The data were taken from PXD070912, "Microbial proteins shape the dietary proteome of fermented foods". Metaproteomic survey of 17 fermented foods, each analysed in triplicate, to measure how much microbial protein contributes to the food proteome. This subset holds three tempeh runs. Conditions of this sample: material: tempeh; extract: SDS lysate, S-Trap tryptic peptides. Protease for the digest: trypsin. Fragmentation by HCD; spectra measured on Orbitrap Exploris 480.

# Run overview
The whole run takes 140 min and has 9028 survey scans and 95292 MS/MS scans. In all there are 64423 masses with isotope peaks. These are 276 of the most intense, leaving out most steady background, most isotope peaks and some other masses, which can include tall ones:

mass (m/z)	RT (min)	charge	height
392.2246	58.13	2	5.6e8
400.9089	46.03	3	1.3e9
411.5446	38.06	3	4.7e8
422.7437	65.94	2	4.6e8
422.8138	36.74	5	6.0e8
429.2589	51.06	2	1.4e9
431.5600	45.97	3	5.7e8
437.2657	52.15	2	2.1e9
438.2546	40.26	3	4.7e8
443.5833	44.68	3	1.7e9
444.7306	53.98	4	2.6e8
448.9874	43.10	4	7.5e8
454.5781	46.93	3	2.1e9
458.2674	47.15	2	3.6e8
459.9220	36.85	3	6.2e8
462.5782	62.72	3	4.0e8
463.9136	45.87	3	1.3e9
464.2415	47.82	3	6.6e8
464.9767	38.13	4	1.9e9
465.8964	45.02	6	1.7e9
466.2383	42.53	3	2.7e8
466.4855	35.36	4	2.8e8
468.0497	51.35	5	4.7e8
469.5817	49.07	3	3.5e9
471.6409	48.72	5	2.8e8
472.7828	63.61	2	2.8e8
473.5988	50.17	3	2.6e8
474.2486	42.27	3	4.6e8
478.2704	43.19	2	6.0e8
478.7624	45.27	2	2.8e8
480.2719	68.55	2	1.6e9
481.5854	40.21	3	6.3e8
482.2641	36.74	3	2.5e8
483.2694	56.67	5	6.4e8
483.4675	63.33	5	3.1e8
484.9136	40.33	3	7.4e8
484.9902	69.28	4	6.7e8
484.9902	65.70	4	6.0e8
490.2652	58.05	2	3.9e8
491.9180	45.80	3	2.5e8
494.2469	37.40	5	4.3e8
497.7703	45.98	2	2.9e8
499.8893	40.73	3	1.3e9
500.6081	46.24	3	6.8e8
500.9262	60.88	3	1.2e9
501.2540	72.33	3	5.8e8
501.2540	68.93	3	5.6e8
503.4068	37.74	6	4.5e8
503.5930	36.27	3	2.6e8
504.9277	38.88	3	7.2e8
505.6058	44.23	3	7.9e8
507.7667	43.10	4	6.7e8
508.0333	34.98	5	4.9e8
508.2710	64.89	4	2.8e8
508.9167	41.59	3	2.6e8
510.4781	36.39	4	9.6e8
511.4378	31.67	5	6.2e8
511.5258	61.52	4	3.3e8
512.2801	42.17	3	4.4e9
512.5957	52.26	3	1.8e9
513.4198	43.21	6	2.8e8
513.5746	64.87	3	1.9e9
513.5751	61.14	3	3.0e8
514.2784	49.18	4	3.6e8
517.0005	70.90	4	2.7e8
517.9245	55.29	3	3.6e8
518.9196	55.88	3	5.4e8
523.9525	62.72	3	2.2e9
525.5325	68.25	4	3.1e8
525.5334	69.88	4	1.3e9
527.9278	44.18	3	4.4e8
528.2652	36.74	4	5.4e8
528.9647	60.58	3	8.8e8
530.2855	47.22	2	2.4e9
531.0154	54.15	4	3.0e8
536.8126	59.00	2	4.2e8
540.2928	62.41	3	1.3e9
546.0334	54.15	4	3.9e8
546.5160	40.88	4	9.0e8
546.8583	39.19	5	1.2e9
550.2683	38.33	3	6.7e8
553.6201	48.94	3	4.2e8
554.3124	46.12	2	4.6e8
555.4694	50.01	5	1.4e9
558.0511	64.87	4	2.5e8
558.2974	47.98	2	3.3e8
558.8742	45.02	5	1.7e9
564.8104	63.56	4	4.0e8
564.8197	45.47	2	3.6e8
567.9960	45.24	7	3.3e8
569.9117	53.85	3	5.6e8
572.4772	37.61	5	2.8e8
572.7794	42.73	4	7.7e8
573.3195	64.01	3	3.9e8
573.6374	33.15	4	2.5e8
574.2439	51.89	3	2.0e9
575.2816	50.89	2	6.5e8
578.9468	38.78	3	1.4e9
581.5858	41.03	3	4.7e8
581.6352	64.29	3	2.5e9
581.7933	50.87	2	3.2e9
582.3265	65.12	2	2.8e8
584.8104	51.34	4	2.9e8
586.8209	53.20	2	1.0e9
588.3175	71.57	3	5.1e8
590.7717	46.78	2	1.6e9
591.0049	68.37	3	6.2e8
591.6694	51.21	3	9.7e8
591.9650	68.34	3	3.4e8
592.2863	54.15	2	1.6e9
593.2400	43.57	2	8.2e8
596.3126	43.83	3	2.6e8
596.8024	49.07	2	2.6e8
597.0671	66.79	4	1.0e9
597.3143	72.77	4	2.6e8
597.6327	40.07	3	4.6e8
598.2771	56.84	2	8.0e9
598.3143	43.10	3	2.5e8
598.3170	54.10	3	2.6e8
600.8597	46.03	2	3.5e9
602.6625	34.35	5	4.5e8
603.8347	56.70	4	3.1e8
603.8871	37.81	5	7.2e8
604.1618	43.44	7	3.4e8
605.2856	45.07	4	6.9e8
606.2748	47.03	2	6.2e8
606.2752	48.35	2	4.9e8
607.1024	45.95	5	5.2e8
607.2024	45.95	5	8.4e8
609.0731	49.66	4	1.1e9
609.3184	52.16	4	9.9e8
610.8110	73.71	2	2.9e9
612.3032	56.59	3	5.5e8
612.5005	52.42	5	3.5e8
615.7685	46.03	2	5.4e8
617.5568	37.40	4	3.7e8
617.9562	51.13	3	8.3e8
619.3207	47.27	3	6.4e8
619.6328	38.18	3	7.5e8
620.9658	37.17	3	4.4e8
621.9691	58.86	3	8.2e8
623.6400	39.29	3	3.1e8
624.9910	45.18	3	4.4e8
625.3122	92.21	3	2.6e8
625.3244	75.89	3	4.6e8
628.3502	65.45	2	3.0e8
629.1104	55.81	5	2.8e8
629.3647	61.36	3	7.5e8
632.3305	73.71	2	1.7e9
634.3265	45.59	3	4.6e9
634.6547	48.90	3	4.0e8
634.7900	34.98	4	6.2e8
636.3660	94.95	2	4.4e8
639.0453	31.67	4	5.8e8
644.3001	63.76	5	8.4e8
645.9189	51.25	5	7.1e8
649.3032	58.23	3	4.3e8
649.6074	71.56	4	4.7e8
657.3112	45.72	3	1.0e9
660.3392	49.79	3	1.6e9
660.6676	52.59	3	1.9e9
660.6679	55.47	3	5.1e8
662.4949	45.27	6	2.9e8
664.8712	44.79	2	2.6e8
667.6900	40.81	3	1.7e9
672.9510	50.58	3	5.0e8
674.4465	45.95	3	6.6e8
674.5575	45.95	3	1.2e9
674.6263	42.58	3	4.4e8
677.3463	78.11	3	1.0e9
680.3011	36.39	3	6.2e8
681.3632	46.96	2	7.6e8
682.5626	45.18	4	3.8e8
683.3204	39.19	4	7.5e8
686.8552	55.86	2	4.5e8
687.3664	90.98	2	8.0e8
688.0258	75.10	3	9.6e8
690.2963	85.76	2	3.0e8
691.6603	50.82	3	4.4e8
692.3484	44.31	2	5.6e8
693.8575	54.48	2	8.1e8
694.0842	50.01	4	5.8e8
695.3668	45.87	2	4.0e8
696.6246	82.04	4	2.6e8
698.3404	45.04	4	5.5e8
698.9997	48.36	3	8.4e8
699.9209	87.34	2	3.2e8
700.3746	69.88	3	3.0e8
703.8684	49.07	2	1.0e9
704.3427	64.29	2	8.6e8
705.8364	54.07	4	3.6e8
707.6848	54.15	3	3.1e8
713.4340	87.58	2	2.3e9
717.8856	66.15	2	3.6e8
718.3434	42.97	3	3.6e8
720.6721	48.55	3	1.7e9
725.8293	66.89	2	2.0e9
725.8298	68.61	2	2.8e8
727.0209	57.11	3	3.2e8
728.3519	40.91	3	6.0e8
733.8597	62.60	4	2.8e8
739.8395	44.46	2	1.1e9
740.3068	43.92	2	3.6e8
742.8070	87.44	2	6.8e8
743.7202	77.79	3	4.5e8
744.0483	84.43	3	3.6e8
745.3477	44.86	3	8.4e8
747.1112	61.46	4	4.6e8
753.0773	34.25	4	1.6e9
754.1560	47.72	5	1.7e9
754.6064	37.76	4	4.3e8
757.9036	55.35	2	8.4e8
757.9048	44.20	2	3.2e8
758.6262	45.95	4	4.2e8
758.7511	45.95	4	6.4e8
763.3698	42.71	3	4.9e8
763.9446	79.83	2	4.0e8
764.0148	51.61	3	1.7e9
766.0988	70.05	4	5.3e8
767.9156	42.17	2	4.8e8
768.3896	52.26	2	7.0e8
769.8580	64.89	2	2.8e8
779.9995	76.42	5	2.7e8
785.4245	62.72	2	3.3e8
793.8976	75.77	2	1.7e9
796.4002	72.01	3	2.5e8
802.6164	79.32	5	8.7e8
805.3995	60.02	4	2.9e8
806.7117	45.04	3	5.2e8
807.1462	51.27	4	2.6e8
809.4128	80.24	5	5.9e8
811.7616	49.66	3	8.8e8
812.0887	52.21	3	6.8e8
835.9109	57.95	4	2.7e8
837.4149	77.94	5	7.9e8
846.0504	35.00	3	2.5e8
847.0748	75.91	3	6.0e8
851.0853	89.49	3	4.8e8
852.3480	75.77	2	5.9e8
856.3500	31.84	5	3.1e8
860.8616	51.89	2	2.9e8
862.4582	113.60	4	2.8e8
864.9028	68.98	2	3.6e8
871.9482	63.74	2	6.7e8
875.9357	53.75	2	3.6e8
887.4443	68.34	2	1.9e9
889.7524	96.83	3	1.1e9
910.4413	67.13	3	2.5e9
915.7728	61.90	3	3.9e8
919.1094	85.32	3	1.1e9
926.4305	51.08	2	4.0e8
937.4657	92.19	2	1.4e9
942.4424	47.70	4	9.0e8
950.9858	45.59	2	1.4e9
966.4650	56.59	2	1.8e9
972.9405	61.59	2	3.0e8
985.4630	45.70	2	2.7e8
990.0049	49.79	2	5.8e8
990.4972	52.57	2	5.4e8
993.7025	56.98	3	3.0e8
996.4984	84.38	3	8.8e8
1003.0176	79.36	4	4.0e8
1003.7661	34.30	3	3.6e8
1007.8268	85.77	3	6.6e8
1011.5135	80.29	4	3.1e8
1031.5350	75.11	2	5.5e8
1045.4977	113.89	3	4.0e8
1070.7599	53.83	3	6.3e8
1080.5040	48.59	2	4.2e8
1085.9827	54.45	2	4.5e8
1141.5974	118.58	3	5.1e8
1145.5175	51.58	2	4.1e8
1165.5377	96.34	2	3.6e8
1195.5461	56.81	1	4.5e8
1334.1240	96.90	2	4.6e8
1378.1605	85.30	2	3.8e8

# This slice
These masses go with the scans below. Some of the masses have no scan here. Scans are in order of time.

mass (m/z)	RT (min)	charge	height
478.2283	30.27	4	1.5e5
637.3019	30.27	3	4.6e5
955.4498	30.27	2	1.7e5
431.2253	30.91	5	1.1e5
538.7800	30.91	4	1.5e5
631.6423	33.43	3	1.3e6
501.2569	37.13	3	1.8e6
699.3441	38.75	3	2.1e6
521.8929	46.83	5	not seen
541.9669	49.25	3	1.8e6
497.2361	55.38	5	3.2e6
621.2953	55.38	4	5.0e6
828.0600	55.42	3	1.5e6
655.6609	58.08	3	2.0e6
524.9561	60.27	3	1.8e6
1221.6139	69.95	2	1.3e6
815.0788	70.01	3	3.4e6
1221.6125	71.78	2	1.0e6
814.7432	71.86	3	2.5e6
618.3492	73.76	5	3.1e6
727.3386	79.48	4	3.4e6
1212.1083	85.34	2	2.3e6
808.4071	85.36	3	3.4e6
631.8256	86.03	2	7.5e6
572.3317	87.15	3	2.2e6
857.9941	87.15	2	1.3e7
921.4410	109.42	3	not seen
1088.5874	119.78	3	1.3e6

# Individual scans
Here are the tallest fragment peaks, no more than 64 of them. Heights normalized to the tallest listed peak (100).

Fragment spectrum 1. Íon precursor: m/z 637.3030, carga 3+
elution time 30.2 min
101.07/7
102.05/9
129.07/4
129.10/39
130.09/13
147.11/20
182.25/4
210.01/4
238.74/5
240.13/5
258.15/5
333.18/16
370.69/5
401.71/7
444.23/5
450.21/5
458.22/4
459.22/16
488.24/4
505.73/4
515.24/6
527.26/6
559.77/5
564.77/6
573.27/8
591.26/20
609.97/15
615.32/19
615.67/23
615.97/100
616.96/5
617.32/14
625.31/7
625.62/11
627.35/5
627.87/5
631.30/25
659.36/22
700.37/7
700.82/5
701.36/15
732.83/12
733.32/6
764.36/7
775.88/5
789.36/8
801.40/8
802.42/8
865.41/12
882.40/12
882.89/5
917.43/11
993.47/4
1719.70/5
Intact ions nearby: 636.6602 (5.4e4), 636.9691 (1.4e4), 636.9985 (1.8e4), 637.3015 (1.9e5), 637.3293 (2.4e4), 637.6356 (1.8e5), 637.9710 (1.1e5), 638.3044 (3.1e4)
Peptide candidates:
1. GRTEEKTN(deam)QTM(ox)GNIGEK: confident
Labelled peaks: Q immonium 101.07, E immonium 102.05, y(1)-H2O 129.10, y(1)-NH3 130.09, y(1) 147.11, y(2)-H2O 258.15, y(3) 333.18, b(7) 2+ 401.71, b(4) 444.23, b(8)-H2O 2+ 450.21, b(8) 2+ 459.22, y(9)-H2O 2+ 488.24, b(10)-H2O 2+ 564.77, b(5) 573.27, parent-CH4SO 3+ 615.97, y(6) 617.32, parent-H2O 3+ 631.30, y(7)-CH4SO 700.37, b(6) 701.36, b(13) 2+ 732.83, y(7) 764.36, b(14) 2+ 789.36, b(7) 802.42, y(8) 865.41, b(16) 2+ 882.40, b(8) 917.43, y(9) 993.47

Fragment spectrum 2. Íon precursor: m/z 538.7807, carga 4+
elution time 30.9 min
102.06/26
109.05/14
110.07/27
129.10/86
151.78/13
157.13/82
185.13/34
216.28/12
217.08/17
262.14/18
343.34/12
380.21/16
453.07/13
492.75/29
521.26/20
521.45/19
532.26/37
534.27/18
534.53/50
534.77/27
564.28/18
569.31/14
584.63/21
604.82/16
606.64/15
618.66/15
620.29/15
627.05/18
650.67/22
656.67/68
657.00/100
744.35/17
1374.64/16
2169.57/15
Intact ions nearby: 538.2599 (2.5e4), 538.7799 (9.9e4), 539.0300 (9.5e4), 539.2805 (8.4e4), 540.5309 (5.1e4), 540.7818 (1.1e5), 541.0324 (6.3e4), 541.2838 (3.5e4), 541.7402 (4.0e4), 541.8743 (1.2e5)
Peptide candidates:
1. ALTDKDASAAAHKKPEGAQKD: fairly confident
Labelled peaks: E immonium 102.06, H immonium 110.07, a(2) 157.13, b(2) 185.13, y(2) 262.14, y(19) 4+ 492.75, parent-NH3 4+ 534.53, parent-NH3 4+ M+1 534.77, y(11) 2+ 604.82, y(19) 3+ 656.67, y(19) 3+ M+1 657.00, y(7) 744.35

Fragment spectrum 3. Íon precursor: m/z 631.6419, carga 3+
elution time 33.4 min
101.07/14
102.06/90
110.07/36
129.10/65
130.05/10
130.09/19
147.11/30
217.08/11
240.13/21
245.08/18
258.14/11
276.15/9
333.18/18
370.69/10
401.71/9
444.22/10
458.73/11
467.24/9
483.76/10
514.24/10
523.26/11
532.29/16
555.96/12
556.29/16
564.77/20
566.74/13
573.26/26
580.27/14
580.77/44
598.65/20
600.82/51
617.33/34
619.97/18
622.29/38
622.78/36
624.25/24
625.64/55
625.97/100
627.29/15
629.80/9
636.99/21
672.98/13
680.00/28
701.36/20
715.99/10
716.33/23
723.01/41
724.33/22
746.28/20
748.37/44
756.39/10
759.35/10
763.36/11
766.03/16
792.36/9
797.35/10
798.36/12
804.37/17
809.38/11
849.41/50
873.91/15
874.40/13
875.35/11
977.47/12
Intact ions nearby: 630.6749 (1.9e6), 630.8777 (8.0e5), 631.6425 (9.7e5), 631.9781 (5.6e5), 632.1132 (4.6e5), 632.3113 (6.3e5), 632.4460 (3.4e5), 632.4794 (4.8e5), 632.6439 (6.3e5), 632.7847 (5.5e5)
Relative to scan 1, the neutral mass is about 16.98 Da lighter. Recurring here: scan 1's b(4), b(5), b(6), b(7) 2+, y(1), y(3) and y(6). Moved by the same mass, divided by the ion's charge: scan 1's b(13) 2+ to 724.33, b(16) 2+ to 873.91.
Peptide candidates:
1. GRTEEKTNQTMGNIGEK: confident
Labelled peaks: Q immonium 101.07, E immonium 102.06, y(1)-H2O 129.10, y(1)-NH3 130.09, y(1) 147.11, y(2)-H2O 258.14, y(2) 276.15, y(3) 333.18, b(7) 2+ 401.71, b(4) 444.22, b(8) 2+ 458.73, b(9)-NH3 2+ 514.24, b(10)-NH3 2+ 564.77, b(5) 573.26, y(6) 617.33, parent-H2O 3+ 625.64, parent-NH3 3+ 625.97, b(11)-H2O 2+ 629.80, b(6) 701.36, b(13) 2+ 724.33, y(7) 748.37, b(15) 2+ 809.38, y(8) 849.41, b(16) 2+ 873.91, y(9) 977.47

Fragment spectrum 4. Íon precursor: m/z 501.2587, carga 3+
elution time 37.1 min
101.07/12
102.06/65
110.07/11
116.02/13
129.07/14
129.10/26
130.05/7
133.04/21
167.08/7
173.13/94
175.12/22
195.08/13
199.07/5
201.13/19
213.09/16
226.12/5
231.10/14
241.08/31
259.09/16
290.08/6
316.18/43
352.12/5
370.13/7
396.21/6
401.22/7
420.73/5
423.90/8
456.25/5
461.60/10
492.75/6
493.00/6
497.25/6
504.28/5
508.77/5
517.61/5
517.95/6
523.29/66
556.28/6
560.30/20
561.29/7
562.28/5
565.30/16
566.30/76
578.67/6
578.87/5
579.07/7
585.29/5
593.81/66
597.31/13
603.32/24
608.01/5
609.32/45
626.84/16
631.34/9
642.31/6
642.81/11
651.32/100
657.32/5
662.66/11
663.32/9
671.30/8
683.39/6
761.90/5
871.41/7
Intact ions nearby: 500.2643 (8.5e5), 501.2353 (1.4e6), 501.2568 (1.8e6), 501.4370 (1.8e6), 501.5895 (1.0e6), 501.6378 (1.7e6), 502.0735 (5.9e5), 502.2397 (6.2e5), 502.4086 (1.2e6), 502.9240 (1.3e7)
Peptide candidates:
1. TVDGPSAKDWRGGR: fairly confident
Labelled peaks: a(2) 173.13, y(1) 175.12, b(2) 201.13, y(5) 2+ 316.18, y(11) 3+ 396.21, y(10) 2+ 565.30, y(11)-NH3 2+ 585.29, y(11) 2+ 593.81, y(5) 631.34, y(12)-H2O 2+ 642.31, y(12)-NH3 2+ 642.81, y(12) 2+ 651.32, b(9) 871.41

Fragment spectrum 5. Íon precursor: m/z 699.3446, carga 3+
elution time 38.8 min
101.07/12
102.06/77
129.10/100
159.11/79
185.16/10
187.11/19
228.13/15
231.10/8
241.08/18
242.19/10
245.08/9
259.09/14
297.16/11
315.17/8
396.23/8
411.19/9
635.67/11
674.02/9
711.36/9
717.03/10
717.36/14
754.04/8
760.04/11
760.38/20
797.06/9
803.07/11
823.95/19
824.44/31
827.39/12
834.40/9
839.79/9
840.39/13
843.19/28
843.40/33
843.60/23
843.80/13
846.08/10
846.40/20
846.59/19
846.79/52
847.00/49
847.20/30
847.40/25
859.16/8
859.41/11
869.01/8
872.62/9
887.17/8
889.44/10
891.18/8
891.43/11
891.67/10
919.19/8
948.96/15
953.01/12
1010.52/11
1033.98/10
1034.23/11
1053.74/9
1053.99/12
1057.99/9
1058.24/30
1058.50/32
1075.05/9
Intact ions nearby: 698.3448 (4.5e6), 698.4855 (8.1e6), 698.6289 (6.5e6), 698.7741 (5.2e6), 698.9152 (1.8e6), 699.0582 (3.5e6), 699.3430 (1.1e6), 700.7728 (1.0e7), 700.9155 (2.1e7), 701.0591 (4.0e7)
Peptide candidates: unknown

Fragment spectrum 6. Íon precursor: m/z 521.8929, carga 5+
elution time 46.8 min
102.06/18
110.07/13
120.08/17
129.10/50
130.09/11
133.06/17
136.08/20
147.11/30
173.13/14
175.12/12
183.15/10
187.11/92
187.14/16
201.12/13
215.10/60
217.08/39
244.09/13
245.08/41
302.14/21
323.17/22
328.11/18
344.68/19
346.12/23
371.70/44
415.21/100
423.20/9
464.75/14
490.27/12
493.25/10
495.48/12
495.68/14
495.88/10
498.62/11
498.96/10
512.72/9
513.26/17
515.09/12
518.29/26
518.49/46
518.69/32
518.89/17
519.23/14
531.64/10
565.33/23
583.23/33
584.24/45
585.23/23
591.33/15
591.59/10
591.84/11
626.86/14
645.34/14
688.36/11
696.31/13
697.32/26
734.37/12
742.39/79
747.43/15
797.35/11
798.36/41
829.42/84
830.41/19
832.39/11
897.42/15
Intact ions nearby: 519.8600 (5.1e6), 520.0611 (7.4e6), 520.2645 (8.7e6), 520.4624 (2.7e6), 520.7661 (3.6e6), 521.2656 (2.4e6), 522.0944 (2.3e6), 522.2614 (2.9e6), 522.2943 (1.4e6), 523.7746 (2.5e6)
Peptide candidates:
1. DQDKKPSITVIQGPKPGKPTDLSR: fairly confident
Labelled peaks: y(1) 175.12, b(2) 244.09, y(6) 2+ 344.68, y(4) 490.27, y(14) 3+ 498.62, parent-H2O 5+ 518.29, parent-NH3 5+ 518.49, parent-NH3 5+ M+1 518.69, parent-NH3 5+ M+2 518.89, y(15) 3+ 531.64, y(16) 3+ 565.33, y(12) 2+ 626.86, y(6) 688.36, y(14) 2+ 747.43

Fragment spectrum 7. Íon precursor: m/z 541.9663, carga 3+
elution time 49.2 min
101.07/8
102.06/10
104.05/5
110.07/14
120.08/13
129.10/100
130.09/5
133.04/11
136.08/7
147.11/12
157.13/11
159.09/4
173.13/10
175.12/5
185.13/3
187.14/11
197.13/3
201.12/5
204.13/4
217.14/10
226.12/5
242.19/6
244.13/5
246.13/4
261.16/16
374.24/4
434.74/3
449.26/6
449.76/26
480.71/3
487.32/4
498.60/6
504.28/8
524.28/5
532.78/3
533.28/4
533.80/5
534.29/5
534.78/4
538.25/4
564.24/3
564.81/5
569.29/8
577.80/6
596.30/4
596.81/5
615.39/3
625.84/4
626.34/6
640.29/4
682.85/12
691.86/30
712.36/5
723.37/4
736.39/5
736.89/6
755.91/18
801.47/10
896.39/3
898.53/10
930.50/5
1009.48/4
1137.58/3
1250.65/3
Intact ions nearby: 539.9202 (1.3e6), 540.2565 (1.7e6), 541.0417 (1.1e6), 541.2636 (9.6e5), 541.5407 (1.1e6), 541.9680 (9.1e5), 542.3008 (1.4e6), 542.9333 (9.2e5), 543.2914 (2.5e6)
Peptide candidates:
1. IKEVSHEWQLINK: confident
Labelled peaks: Q immonium 101.07, E immonium 102.06, H immonium 110.07, y(1)-H2O 129.10, y(1)-NH3 130.09, y(1) 147.11, W immonium 159.09, b(2) 242.19, y(2)-NH3 244.13, y(2) 261.16, y(3) 374.24, y(4) 487.32, y(12) 3+ 504.28, y(8) 2+ 534.29, b(9) 2+ 569.29, y(9) 2+ 577.80, y(5) 615.39, b(10) 2+ 625.84, b(10) 2+ M+1 626.34, y(11)-H2O 2+ 682.85, y(11) 2+ 691.86, y(12) 2+ 755.91, y(6) 801.47, y(7) 930.50, b(9) 1137.58, b(10) 1250.65

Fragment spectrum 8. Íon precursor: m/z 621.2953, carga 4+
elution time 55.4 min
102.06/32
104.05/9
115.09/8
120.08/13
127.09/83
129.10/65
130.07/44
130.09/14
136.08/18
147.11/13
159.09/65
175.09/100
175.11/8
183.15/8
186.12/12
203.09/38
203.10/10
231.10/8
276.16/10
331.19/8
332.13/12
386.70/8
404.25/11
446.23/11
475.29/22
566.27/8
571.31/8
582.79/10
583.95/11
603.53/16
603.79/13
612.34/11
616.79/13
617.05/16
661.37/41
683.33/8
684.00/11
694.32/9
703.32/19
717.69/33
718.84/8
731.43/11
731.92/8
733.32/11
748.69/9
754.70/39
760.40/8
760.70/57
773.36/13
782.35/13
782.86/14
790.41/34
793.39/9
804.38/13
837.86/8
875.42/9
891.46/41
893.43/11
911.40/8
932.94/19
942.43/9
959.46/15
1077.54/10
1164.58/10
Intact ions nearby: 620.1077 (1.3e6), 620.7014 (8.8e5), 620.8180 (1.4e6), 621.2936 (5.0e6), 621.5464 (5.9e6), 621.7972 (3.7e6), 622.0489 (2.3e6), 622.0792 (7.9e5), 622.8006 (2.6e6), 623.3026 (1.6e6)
Peptide candidates:
1. AMETGKDGKEAAESWTEWAKEK: confident
Labelled peaks: E immonium 102.06, M immonium 104.05, y(1)-H2O 129.10, y(1)-NH3 130.09, y(1) 147.11, W immonium 159.09, a(2) 175.09, int GK 186.12, b(2) 203.09, int ET-CO 203.10, int ET 231.10, y(2) 276.16, y(5) 2+ 331.19, b(3) 332.13, y(6)-H2O 2+ 386.70, y(3) 404.25, y(7) 2+ 446.23, y(4) 475.29, y(9) 2+ 582.79, y(15) 3+ 583.95, y(21) 4+ 603.53, y(21) 4+ M+1 603.79, parent-H2O 4+ 616.79, parent-NH3 4+ 617.05, y(5) 661.37, y(18) 3+ 684.00, b(14)-H2O 2+ 694.32, b(14) 2+ 703.32, y(19) 3+ 717.69, b(7) 733.32, y(20) 3+ 760.70, y(13) 2+ 782.86, y(6) 790.41, y(21) 3+ 804.38, y(15) 2+ 875.42, y(7) 891.46, b(17) 2+ 911.40, y(16) 2+ 932.94, y(8) 1077.54, y(9) 1164.58

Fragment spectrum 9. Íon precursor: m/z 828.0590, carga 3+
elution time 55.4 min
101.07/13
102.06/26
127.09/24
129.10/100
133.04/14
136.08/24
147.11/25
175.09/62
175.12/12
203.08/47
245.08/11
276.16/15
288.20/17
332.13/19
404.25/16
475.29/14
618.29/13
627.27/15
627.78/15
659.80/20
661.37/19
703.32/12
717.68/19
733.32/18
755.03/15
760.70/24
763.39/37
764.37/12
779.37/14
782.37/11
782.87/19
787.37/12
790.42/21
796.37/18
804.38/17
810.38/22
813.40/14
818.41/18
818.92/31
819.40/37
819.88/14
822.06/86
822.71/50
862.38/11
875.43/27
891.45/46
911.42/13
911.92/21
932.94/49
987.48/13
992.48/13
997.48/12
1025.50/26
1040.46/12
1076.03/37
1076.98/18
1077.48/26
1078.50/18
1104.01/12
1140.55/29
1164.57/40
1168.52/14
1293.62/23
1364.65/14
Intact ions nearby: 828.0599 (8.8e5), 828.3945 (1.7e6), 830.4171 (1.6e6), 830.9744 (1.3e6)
Same neutral mass as scan 8, in a different charge state and at about the same time. The peaks in common include scan 8's y(7), y(9), y(13) 2+, y(15) 2+, y(16) 2+, y(19) 3+, y(20) 3+ and y(21) 3+.
Peptide candidates:
1. AMETGKDGKEAAESWTEWAKEK: confident
Labelled peaks: E immonium 102.06, y(1)-H2O 129.10, y(1) 147.11, a(2) 175.09, b(2) 203.08, y(2) 276.16, b(3) 332.13, y(3) 404.25, y(4) 475.29, b(6) 618.29, b(13) 2+ 659.80, y(5) 661.37, b(14) 2+ 703.32, y(19) 3+ 717.68, b(7) 733.32, y(20) 3+ 760.70, y(13) 2+ 782.87, b(15)-H2O 2+ 787.37, y(6) 790.42, b(15) 2+ 796.37, y(21) 3+ 804.38, parent-H2O 3+ 822.06, y(15) 2+ 875.43, y(7) 891.45, y(16) 2+ 932.94, y(18) 2+ 1025.50, y(19) 2+ 1076.03, b(20) 2+ 1104.01, y(20) 2+ 1140.55, y(9) 1164.57, b(21) 2+ 1168.52, y(10) 1293.62, y(11) 1364.65

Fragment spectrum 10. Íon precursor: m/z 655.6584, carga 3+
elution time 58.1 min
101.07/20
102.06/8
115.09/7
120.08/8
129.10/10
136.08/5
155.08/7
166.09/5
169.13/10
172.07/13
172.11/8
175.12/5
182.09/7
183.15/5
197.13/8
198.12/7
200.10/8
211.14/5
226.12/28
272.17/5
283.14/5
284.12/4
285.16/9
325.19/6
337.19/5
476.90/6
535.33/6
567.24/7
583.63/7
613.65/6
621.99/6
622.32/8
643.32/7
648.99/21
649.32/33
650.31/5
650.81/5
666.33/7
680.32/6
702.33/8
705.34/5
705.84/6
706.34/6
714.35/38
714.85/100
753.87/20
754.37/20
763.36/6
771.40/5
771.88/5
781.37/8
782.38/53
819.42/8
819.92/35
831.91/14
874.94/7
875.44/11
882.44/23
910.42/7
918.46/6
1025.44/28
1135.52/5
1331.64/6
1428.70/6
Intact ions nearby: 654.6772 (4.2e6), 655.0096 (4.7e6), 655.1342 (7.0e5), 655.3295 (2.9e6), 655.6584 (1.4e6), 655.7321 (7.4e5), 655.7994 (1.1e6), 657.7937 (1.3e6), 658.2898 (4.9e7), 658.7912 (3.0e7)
Peptide candidates:
1. QATVGPVNTSRPGMFNMR selected as M+2: fairly confident
Labelled peaks: a(1) 101.07, F immonium 120.08, a(2) 172.11, y(1) 175.12, b(2)-H2O 182.09, b(2) 200.10, b(3)-H2O 283.14, b(3)-NH3 284.12, parent-H2O 3+ 648.99, parent-NH3 3+ 649.32, y(12) 2+ 705.34, y(12) 2+ M+1 705.84, y(13) 2+ 753.87, y(13) 2+ M+1 754.37, y(14) 2+ 782.38, y(15) 2+ 831.91, y(16) 2+ 882.44

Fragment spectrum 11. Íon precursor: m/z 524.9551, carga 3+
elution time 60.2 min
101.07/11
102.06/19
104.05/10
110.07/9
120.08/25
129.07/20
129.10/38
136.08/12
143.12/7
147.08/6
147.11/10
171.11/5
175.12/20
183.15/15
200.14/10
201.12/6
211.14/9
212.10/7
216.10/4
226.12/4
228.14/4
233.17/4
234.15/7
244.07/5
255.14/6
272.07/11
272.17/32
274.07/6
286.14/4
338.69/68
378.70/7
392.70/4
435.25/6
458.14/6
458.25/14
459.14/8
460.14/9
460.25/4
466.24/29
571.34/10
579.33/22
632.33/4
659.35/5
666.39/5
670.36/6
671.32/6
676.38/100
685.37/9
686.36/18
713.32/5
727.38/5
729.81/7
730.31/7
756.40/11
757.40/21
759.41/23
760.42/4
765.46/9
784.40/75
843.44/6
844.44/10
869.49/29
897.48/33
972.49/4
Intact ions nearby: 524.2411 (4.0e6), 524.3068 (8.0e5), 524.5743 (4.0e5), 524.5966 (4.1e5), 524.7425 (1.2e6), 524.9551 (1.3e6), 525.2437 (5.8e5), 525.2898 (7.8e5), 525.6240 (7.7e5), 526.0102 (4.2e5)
Peptide candidates:
1. AEREALGGLPLYQR: confident
Labelled peaks: Q immonium 101.07, E immonium 102.06, Y immonium 136.08, int LG-CO 143.12, int LG 171.11, y(1) 175.12, int LP-CO 183.15, int LP 211.14, int LGG 228.14, y(5) 2+ 338.69, b(8) 2+ 392.70, y(3) 466.24, y(4) 579.33, y(5)-NH3 659.35, b(6) 670.36, y(5) 676.38, b(7) 727.38, a(8) 756.40, b(8) 784.40, a(9) 869.49, b(9) 897.48

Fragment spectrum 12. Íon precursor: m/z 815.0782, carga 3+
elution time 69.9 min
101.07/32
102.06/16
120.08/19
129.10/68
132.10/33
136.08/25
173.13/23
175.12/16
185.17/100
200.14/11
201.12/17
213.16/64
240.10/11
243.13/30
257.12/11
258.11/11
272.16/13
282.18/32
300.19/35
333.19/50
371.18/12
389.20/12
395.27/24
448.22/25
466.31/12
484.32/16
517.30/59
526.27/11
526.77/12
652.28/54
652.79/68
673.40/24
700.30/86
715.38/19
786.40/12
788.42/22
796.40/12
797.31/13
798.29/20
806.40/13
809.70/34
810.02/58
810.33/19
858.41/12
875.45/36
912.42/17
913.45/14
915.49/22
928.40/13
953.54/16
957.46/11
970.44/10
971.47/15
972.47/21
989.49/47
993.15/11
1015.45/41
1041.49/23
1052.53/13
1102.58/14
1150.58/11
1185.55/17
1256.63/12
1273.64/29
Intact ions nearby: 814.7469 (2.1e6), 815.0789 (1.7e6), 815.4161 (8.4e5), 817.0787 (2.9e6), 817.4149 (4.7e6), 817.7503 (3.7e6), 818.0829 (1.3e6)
Peptide candidates:
1. LVSIAGEDQQQGNLNSDGVKQEL selected as M+1: fairly confident
Labelled peaks: Q immonium 101.07, E immonium 102.06, y(1) 132.10, int SI-CO 173.13, a(2) 185.17, int SI 201.12, b(2) 213.16, int QE-H2O 240.10, y(2)-H2O 243.13, int QQ 257.12, int QE 258.11, int SIA 272.16, b(3)-H2O 282.18, b(3) 300.19, y(3) 389.20, b(4)-H2O 395.27, b(5)-H2O 466.31, b(5) 484.32, y(4) 517.30, y(6) 673.40, y(7) 788.42, y(8)-NH3 858.41, y(8) 875.45, y(9)-H2O 971.47, y(9)-NH3 972.47, y(9) 989.49, y(10) 1102.58, y(12)-NH3 1256.63, y(12) 1273.64

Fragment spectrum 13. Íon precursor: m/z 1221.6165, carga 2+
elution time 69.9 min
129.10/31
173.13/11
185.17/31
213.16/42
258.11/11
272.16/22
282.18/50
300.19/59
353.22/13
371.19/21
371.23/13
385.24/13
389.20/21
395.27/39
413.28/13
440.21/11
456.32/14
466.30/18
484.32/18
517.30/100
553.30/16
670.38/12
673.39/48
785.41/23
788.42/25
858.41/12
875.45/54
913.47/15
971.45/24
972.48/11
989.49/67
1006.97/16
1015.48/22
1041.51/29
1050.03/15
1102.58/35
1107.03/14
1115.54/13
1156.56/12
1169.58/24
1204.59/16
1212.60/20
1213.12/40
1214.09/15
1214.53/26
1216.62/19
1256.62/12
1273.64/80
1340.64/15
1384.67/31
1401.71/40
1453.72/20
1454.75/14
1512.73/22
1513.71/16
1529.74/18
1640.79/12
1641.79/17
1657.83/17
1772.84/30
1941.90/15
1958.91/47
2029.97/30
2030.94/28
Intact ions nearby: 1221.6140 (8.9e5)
Peptide candidates:
1. LVSIAGEDQQQGNLNSDGVKQEL: confident
Labelled peaks: a(2) 185.17, b(2) 213.16, int QE 258.11, int SIA 272.16, b(3)-H2O 282.18, b(3) 300.19, y(3)-H2O 371.19, y(3) 389.20, b(4)-H2O 395.27, b(4) 413.28, a(5) 456.32, b(5)-H2O 466.30, b(5) 484.32, y(4) 517.30, b(7) 670.38, y(6) 673.39, b(8) 785.41, y(7) 788.42, y(8) 875.45, b(9) 913.47, y(18)-NH3 2+ 971.45, y(9)-NH3 972.48, y(9) 989.49, y(19)-NH3 2+ 1006.97, y(19) 2+ 1015.48, y(10) 1102.58, y(21)-NH3 2+ 1107.03, y(21) 2+ 1115.54, y(22)-NH3 2+ 1156.56, b(11) 1169.58, parent-H2O 2+ 1212.60, y(11) 1216.62, y(12)-NH3 1256.62, y(12) 1273.64, b(13) 1340.64, y(13)-NH3 1384.67, y(13) 1401.71, b(14) 1453.72, y(14)-NH3 1512.73, y(15)-NH3 1640.79, y(15)-NH3 M+1 1641.79, y(15) 1657.83, y(16) 1772.84, y(18)-NH3 1941.90, y(18) 1958.91, y(19) 2029.97

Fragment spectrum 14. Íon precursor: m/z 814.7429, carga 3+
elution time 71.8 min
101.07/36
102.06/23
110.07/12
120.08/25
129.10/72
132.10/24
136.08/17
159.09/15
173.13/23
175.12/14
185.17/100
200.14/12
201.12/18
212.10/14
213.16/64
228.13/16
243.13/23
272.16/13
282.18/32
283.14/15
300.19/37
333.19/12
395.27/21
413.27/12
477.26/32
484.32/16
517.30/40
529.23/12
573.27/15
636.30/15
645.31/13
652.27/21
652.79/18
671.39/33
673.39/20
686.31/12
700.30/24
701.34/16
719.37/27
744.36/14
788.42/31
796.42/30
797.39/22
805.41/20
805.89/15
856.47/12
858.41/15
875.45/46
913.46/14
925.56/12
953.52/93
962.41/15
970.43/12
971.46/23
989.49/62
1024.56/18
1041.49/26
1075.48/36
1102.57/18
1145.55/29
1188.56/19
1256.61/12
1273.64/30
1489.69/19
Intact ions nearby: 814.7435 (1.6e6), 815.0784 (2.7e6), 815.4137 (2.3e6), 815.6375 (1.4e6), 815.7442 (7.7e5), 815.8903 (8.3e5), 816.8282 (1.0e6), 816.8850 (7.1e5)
Same neutral mass as scan 13, at another charge, but 2 min later. The peaks in common include that scan's b(9), y(4), y(6), y(7), y(8), y(9), y(10) and y(12).
Peptide candidates:
1. LVSIAGEDQQQGNLNSDGVKQEL: confident
Labelled peaks: Q immonium 101.07, E immonium 102.06, y(1) 132.10, int SI-CO 173.13, a(2) 185.17, int NL-CO 200.14, int SI 201.12, b(2) 213.16, int NL 228.13, y(2)-H2O 243.13, int SIA 272.16, b(3)-H2O 282.18, b(3) 300.19, b(4)-H2O 395.27, b(4) 413.27, b(5) 484.32, y(4) 517.30, y(6) 673.39, y(13) 2+ 701.34, y(7) 788.42, y(8)-NH3 858.41, y(8) 875.45, b(9) 913.46, y(9)-H2O 971.46, y(9) 989.49, y(10) 1102.57, y(12)-NH3 1256.61, y(12) 1273.64

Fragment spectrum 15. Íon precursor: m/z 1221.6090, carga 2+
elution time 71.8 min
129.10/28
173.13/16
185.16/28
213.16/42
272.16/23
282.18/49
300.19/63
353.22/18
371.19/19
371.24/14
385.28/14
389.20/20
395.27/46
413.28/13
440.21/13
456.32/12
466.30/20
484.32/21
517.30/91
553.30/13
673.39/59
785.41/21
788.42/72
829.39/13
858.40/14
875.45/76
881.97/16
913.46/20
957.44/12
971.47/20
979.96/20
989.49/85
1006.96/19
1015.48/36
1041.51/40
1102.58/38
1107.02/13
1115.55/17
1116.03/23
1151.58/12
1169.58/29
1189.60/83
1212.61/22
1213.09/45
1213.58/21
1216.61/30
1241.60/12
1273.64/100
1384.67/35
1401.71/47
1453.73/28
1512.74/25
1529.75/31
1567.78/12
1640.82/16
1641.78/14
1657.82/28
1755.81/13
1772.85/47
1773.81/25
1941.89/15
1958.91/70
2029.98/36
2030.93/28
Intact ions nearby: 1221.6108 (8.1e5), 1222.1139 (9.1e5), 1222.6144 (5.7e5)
The same neutral mass as scan 14, in a different charge state and at about the same time. The peaks in common include that scan's b(9), y(4), y(6), y(7), y(8), y(9), y(10) and y(12).
Peptide candidates:
1. LVSIAGEDQQQGNLNSDGVKQEL: confident
Labelled peaks: a(2) 185.16, b(2) 213.16, int SIA 272.16, b(3)-H2O 282.18, b(3) 300.19, y(3)-H2O 371.19, a(4) 385.28, y(3) 389.20, b(4)-H2O 395.27, b(4) 413.28, a(5) 456.32, b(5)-H2O 466.30, b(5) 484.32, y(4) 517.30, y(6) 673.39, b(8) 785.41, y(7) 788.42, y(8) 875.45, b(9) 913.46, y(18) 2+ 979.96, y(9) 989.49, y(19)-NH3 2+ 1006.96, y(19) 2+ 1015.48, y(10) 1102.58, y(21)-NH3 2+ 1107.02, b(11)-H2O 1151.58, b(11) 1169.58, parent-H2O 2+ 1212.61, parent-NH3 2+ 1213.09, y(11) 1216.61, y(12) 1273.64, y(13)-NH3 1384.67, y(13) 1401.71, b(14) 1453.73, y(14)-NH3 1512.74, y(14) 1529.75, b(15) 1567.78, y(15) 1657.82, y(16)-NH3 1755.81, y(16) 1772.85, y(18)-NH3 1941.89, y(18) 1958.91

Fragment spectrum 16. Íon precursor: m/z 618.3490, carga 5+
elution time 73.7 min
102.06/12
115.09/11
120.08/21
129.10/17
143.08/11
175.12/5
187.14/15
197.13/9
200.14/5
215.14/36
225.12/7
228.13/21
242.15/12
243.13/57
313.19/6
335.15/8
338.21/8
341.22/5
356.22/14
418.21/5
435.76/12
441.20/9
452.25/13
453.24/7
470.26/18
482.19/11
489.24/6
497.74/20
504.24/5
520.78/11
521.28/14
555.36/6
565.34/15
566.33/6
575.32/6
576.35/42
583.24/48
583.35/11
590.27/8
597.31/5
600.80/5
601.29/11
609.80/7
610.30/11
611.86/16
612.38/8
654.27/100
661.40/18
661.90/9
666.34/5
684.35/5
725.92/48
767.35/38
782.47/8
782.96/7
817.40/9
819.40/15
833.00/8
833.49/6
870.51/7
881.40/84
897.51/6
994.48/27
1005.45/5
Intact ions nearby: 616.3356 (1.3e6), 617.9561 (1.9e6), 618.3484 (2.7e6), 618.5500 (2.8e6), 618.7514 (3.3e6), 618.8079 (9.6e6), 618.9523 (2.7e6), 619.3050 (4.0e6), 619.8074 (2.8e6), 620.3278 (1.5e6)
Peptide candidates:
1. AAVAWEAGKPLSIETIEVAPPQKGEVRLK: fairly confident
Labelled peaks: E immonium 102.06, a(2) 115.09, y(1)-H2O 129.10, b(2) 143.08, y(3)-NH3 2+ 200.14, b(3) 242.15, b(4) 313.19, y(10) 2+ 576.35, b(6)-H2O 610.30, y(11) 2+ 611.86, y(12) 2+ 661.40, y(13) 2+ 725.92, y(14) 2+ 782.47, y(15) 2+ 833.00, y(16) 2+ 897.51
Further peaks fit a co-eluting peptide: ELINLATM(ox)C(cam)R [z=2] - y(1) 175.12, b(2) 243.13, y(2) 335.15, b(3) 356.22, b(4) 470.26, y(3) 482.19, y(4) 583.24, b(5) 583.35, y(5) 654.27, y(6) 767.35, y(7) 881.40, y(8) 994.48

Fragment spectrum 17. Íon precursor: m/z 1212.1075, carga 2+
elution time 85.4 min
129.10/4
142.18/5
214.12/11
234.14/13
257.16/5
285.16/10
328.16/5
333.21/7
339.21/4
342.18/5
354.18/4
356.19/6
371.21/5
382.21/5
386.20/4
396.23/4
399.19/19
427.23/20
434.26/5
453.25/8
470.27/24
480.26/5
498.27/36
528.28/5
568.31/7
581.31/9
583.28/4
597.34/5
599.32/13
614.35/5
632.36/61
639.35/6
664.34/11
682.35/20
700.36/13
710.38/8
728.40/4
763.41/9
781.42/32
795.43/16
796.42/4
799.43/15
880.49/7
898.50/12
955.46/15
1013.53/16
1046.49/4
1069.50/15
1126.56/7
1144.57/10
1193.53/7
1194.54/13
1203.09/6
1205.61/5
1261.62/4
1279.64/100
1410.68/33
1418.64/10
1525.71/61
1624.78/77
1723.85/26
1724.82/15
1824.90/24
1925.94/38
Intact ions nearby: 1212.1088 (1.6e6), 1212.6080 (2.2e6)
Peptide candidates:
1. AAAAGGVTTVVDMPLNC(cam)YPTTVSK: confident
Labelled peaks: y(1)-H2O 129.10, b(3) 214.12, y(2) 234.14, a(4) 257.16, b(4) 285.16, y(3) 333.21, b(5) 342.18, y(4) 434.26, a(7) 470.27, b(7)-H2O 480.26, b(7) 498.27, b(8)-H2O 581.31, b(8) 599.32, y(6)-H2O 614.35, y(6) 632.36, b(9)-H2O 682.35, b(9) 700.36, b(10)-H2O 781.42, y(7) 795.43, b(10) 799.43, b(11)-H2O 880.49, b(11) 898.50, y(8) 955.46, b(12) 1013.53, y(9) 1069.50, b(13)-H2O 1126.56, b(13) 1144.57, parent-H2O 2+ 1203.09, y(11)-H2O 1261.62, y(11) 1279.64, y(12) 1410.68, y(13) 1525.71, y(14) 1624.78, y(15) 1723.85, y(16) 1824.90, y(17) 1925.94

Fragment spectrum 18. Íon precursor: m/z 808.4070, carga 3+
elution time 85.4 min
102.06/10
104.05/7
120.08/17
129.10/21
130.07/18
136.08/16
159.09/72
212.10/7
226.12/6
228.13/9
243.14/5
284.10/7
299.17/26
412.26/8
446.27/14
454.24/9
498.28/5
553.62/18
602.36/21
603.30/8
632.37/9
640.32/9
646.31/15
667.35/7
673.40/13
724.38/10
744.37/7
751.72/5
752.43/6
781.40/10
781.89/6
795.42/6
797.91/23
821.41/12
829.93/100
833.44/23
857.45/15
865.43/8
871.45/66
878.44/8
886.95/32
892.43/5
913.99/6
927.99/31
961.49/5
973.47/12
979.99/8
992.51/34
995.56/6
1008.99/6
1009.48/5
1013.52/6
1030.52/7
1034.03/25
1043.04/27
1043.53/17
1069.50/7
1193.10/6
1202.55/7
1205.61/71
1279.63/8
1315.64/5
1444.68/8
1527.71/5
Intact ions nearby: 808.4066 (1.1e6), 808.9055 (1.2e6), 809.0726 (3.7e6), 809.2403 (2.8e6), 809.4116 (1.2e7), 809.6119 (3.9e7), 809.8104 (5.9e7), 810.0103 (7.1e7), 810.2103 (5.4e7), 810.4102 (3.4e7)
The same neutral mass as scan 17, at another charge and at about the same time. The peaks in common include that scan's b(12), y(6), y(7), y(9) and y(11).
Peptide candidates:
1. AAAAGGVTTVVDMPLNC(cam)YPTTVSK: tentative
Labelled peaks: M immonium 104.05, y(1)-H2O 129.10, Y immonium 136.08, y(6) 632.37, y(11) 2+ 640.32, y(7) 795.42, b(12) 1013.52, y(9) 1069.50, y(11) 1279.63

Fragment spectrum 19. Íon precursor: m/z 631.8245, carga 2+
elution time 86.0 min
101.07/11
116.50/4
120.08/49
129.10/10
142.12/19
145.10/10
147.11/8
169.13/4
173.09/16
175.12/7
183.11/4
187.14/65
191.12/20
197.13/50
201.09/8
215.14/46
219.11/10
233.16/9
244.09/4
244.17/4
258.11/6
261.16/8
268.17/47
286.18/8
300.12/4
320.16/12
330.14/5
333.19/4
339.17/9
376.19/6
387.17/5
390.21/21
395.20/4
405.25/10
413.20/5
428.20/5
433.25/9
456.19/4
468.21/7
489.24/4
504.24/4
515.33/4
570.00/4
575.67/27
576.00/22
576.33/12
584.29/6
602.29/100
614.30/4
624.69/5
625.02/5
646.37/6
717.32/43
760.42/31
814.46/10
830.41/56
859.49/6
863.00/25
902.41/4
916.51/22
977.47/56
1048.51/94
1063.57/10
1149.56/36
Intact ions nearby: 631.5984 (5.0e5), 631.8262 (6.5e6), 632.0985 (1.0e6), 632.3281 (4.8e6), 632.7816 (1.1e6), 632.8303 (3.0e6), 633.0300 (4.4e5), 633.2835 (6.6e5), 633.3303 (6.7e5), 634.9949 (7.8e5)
Peptide candidates:
1. ITAFLDPDGWK: confident
Labelled peaks: F immonium 120.08, y(1)-H2O 129.10, int TA-CO 145.10, y(1) 147.11, int TA 173.09, a(2) 187.14, int AF-CO 191.12, b(2)-H2O 197.13, b(2) 215.14, int AF 219.11, int FL-CO 233.16, int FL 261.16, b(3)-H2O 268.17, b(3) 286.18, int TAF 320.16, y(2) 333.19, int FLD 376.19, y(3) 390.21, a(4) 405.25, b(4) 433.25, int PDGW 456.19, y(8) 2+ 489.24, y(5)-H2O 584.29, y(5) 602.29, y(6) 717.32, y(7) 830.41, y(8) 977.47, y(9) 1048.51, y(10) 1149.56
Further peaks fit a co-eluting peptide: EAFGVNMQIVR [z=2] - y(1) 175.12, b(2) 201.09, b(5) 504.24, y(4) 515.33, y(5) 646.37, y(6) 760.42, y(8) 916.51, y(9) 1063.57

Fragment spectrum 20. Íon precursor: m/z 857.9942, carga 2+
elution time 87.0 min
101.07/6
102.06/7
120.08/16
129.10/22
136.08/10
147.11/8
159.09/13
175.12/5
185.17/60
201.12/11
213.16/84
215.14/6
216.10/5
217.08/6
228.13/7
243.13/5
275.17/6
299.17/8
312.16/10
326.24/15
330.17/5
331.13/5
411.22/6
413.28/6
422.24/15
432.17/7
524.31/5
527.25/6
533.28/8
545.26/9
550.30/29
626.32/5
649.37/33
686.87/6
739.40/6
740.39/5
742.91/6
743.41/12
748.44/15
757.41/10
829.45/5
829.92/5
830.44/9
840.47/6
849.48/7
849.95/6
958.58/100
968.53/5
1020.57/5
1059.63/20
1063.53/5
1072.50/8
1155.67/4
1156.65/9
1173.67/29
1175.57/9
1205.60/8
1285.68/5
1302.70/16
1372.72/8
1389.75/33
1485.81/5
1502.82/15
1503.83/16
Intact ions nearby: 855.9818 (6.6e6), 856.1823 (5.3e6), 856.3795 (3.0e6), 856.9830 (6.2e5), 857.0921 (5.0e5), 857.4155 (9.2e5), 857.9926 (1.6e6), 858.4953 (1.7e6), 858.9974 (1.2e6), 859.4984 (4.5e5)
Peptide candidates:
1. LVLSENTPLVVQFQK: confident
Labelled peaks: Q immonium 101.07, E immonium 102.06, F immonium 120.08, y(1)-H2O 129.10, y(1) 147.11, a(2) 185.17, int LS 201.12, b(2) 213.16, int NT 216.10, int SE 217.08, int VQ 228.13, y(2) 275.17, int LSE-H2O 312.16, b(3) 326.24, int LSE 330.17, int SEN 331.13, b(4) 413.28, y(3) 422.24, int SENT 432.17, b(5)-H2O 524.31, y(4)-NH3 533.28, y(4) 550.30, y(5) 649.37, b(7)-H2O 739.40, b(7)-NH3 740.39, y(13)-H2O 2+ 742.91, y(6) 748.44, b(7) 757.41, parent-NH3 2+ 849.48, y(8) 958.58, y(9) 1059.63, y(10)-NH3 1156.65, y(10) 1173.67, y(11)-NH3 1285.68, y(11) 1302.70, y(12)-NH3 1372.72, y(12) 1389.75, y(13)-NH3 1485.81, y(13) 1502.82, y(13) M+1 1503.83

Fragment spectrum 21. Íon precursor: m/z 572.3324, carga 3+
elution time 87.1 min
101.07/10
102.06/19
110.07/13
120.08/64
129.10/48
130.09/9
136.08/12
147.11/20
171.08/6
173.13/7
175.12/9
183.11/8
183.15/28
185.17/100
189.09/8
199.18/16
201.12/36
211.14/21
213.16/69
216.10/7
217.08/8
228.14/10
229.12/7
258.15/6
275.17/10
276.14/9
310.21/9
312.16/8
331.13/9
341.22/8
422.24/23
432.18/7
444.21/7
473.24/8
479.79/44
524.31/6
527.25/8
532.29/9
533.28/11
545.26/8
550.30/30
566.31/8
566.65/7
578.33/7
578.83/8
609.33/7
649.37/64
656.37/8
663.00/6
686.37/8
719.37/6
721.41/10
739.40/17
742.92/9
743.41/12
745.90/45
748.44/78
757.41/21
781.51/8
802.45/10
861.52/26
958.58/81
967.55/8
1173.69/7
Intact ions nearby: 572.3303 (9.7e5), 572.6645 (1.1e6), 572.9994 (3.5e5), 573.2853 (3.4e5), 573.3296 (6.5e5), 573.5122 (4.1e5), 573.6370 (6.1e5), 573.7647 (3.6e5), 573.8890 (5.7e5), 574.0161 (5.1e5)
The same neutral mass as scan 20, in a different charge state and at about the same time. Shared peaks include that scan's b(7), y(1), y(2), y(3), y(4), y(5), y(6) and y(8).
Peptide candidates:
1. LVLSENTPLVVQFQK: confident
Labelled peaks: Q immonium 101.07, E immonium 102.06, F immonium 120.08, y(1)-H2O 129.10, y(1)-NH3 130.09, y(1) 147.11, int LS-CO 173.13, int LS-H2O 183.11, int PL-CO 183.15, a(2) 185.17, int SE-CO 189.09, int LS 201.12, int PL 211.14, b(2) 213.16, int NT 216.10, int SE 217.08, int VQ 228.14, y(2)-NH3 258.15, y(2) 275.17, int QF 276.14, int PLV 310.21, int SEN 331.13, y(3) 422.24, int SENT 432.18, int LSEN 444.21, y(8) 2+ 479.79, b(5)-H2O 524.31, y(4)-H2O 532.29, y(4)-NH3 533.28, y(4) 550.30, parent-NH3 3+ 566.65, y(10)-H2O 2+ 578.33, y(10)-H2O 2+ M+1 578.83, y(5) 649.37, b(6) 656.37, y(12)-H2O 2+ 686.37, b(7)-H2O 739.40, y(6) 748.44, b(7) 757.41, y(7) 861.52, y(8) 958.58, b(9) 967.55

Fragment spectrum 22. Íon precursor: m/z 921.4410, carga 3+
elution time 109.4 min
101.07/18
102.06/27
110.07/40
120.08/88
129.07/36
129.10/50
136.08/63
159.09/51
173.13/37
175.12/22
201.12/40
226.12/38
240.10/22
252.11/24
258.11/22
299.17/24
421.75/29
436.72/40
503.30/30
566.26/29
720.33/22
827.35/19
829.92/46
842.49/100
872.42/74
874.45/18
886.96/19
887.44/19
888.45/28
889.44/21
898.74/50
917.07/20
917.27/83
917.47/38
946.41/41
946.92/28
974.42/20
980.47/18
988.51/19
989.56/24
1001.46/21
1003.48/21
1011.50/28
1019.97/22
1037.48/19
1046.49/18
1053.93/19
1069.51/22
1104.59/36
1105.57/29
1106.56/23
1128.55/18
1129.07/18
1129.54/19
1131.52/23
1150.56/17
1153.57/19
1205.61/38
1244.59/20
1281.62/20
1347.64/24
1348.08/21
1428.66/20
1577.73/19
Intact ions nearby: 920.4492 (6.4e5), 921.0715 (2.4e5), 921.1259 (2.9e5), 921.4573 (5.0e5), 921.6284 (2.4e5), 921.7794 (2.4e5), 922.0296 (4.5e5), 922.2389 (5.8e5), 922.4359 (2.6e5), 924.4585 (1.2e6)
Peptide candidates: unassigned

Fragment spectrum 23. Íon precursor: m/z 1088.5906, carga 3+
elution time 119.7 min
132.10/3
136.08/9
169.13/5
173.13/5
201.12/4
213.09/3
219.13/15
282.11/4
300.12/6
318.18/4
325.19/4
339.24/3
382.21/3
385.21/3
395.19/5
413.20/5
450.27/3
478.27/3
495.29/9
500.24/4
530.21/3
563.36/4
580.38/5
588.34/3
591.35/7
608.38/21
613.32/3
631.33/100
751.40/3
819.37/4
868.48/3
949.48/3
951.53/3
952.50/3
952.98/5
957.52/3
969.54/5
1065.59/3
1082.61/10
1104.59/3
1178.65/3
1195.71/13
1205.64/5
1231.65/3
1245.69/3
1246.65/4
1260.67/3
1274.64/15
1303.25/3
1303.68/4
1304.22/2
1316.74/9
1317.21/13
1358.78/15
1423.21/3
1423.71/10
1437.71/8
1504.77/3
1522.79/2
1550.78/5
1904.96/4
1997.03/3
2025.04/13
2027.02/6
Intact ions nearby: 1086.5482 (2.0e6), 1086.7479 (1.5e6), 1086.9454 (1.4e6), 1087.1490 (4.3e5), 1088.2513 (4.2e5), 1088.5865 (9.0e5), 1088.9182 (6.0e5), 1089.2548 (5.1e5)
Peptide candidates:
1. LGPVQLPYTLLYPSSEEGLTFRGIPN(deam)SISI selected as M+1: fairly confident
Labelled peaks: y(1) 132.10, Y immonium 136.08, y(2)-H2O 201.12, int PN(deam) 213.09, y(2) 219.13, int PN(deam)S-H2O 282.11, int PN(deam)S 300.12, int PVQ 325.19, int GPVQ 382.21, int IPN(deam)S 413.20, b(5)-NH3 478.27, b(5) 495.29, int PN(deam)SIS 500.24, int PSSEE 530.21, a(6) 580.38, int PYTLL 588.34, b(6)-NH3 591.35, b(6) 608.38, y(6)-H2O 613.32, y(6) 631.33, int PYTLLY 751.40, b(8) 868.48, b(9)-H2O 951.53, b(9)-NH3 952.50, y(18) 2+ 952.98, y(9) 957.52, b(9) 969.54, b(10)-NH3 1065.59, b(10) 1082.61, y(10) 1104.59, b(11) 1195.71, y(11) 1205.64, b(22) 2+ 1231.65, b(12) 1358.78, y(14) 1504.77, b(28) 2+ 1522.79, y(18) 1904.96

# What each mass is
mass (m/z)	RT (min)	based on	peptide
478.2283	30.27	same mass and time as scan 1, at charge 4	GRTEEKTN(deam)QTM(ox)GNIGEK
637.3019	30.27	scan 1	GRTEEKTN(deam)QTM(ox)GNIGEK
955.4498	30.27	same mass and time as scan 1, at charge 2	GRTEEKTN(deam)QTM(ox)GNIGEK
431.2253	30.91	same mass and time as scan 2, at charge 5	ALTDKDASAAAHKKPEGAQKD
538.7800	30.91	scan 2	ALTDKDASAAAHKKPEGAQKD
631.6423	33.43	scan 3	GRTEEKTNQTMGNIGEK
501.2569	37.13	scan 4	TVDGPSAKDWRGGR
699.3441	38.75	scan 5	not assigned
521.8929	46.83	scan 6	DQDKKPSITVIQGPKPGKPTDLSR
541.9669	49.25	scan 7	IKEVSHEWQLINK
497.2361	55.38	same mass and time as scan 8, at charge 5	AMETGKDGKEAAESWTEWAKEK
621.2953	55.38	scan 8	AMETGKDGKEAAESWTEWAKEK
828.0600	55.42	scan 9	AMETGKDGKEAAESWTEWAKEK
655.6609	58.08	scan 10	QATVGPVNTSRPGMFNMR selected as M+2
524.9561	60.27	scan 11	AEREALGGLPLYQR
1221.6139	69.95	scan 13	LVSIAGEDQQQGNLNSDGVKQEL
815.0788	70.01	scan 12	LVSIAGEDQQQGNLNSDGVKQEL selected as M+1
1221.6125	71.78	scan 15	LVSIAGEDQQQGNLNSDGVKQEL
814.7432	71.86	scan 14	LVSIAGEDQQQGNLNSDGVKQEL
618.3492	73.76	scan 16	AAVAWEAGKPLSIETIEVAPPQKGEVRLK
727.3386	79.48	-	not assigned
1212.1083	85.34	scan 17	AAAAGGVTTVVDMPLNC(cam)YPTTVSK
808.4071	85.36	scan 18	AAAAGGVTTVVDMPLNC(cam)YPTTVSK (uncertain)
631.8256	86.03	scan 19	ITAFLDPDGWK
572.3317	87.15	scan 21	LVLSENTPLVVQFQK
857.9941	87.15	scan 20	LVLSENTPLVVQFQK
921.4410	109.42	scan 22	not assigned
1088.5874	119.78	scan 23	LGPVQLPYTLLYPSSEEGLTFRGIPN(deam)SISI selected as M+1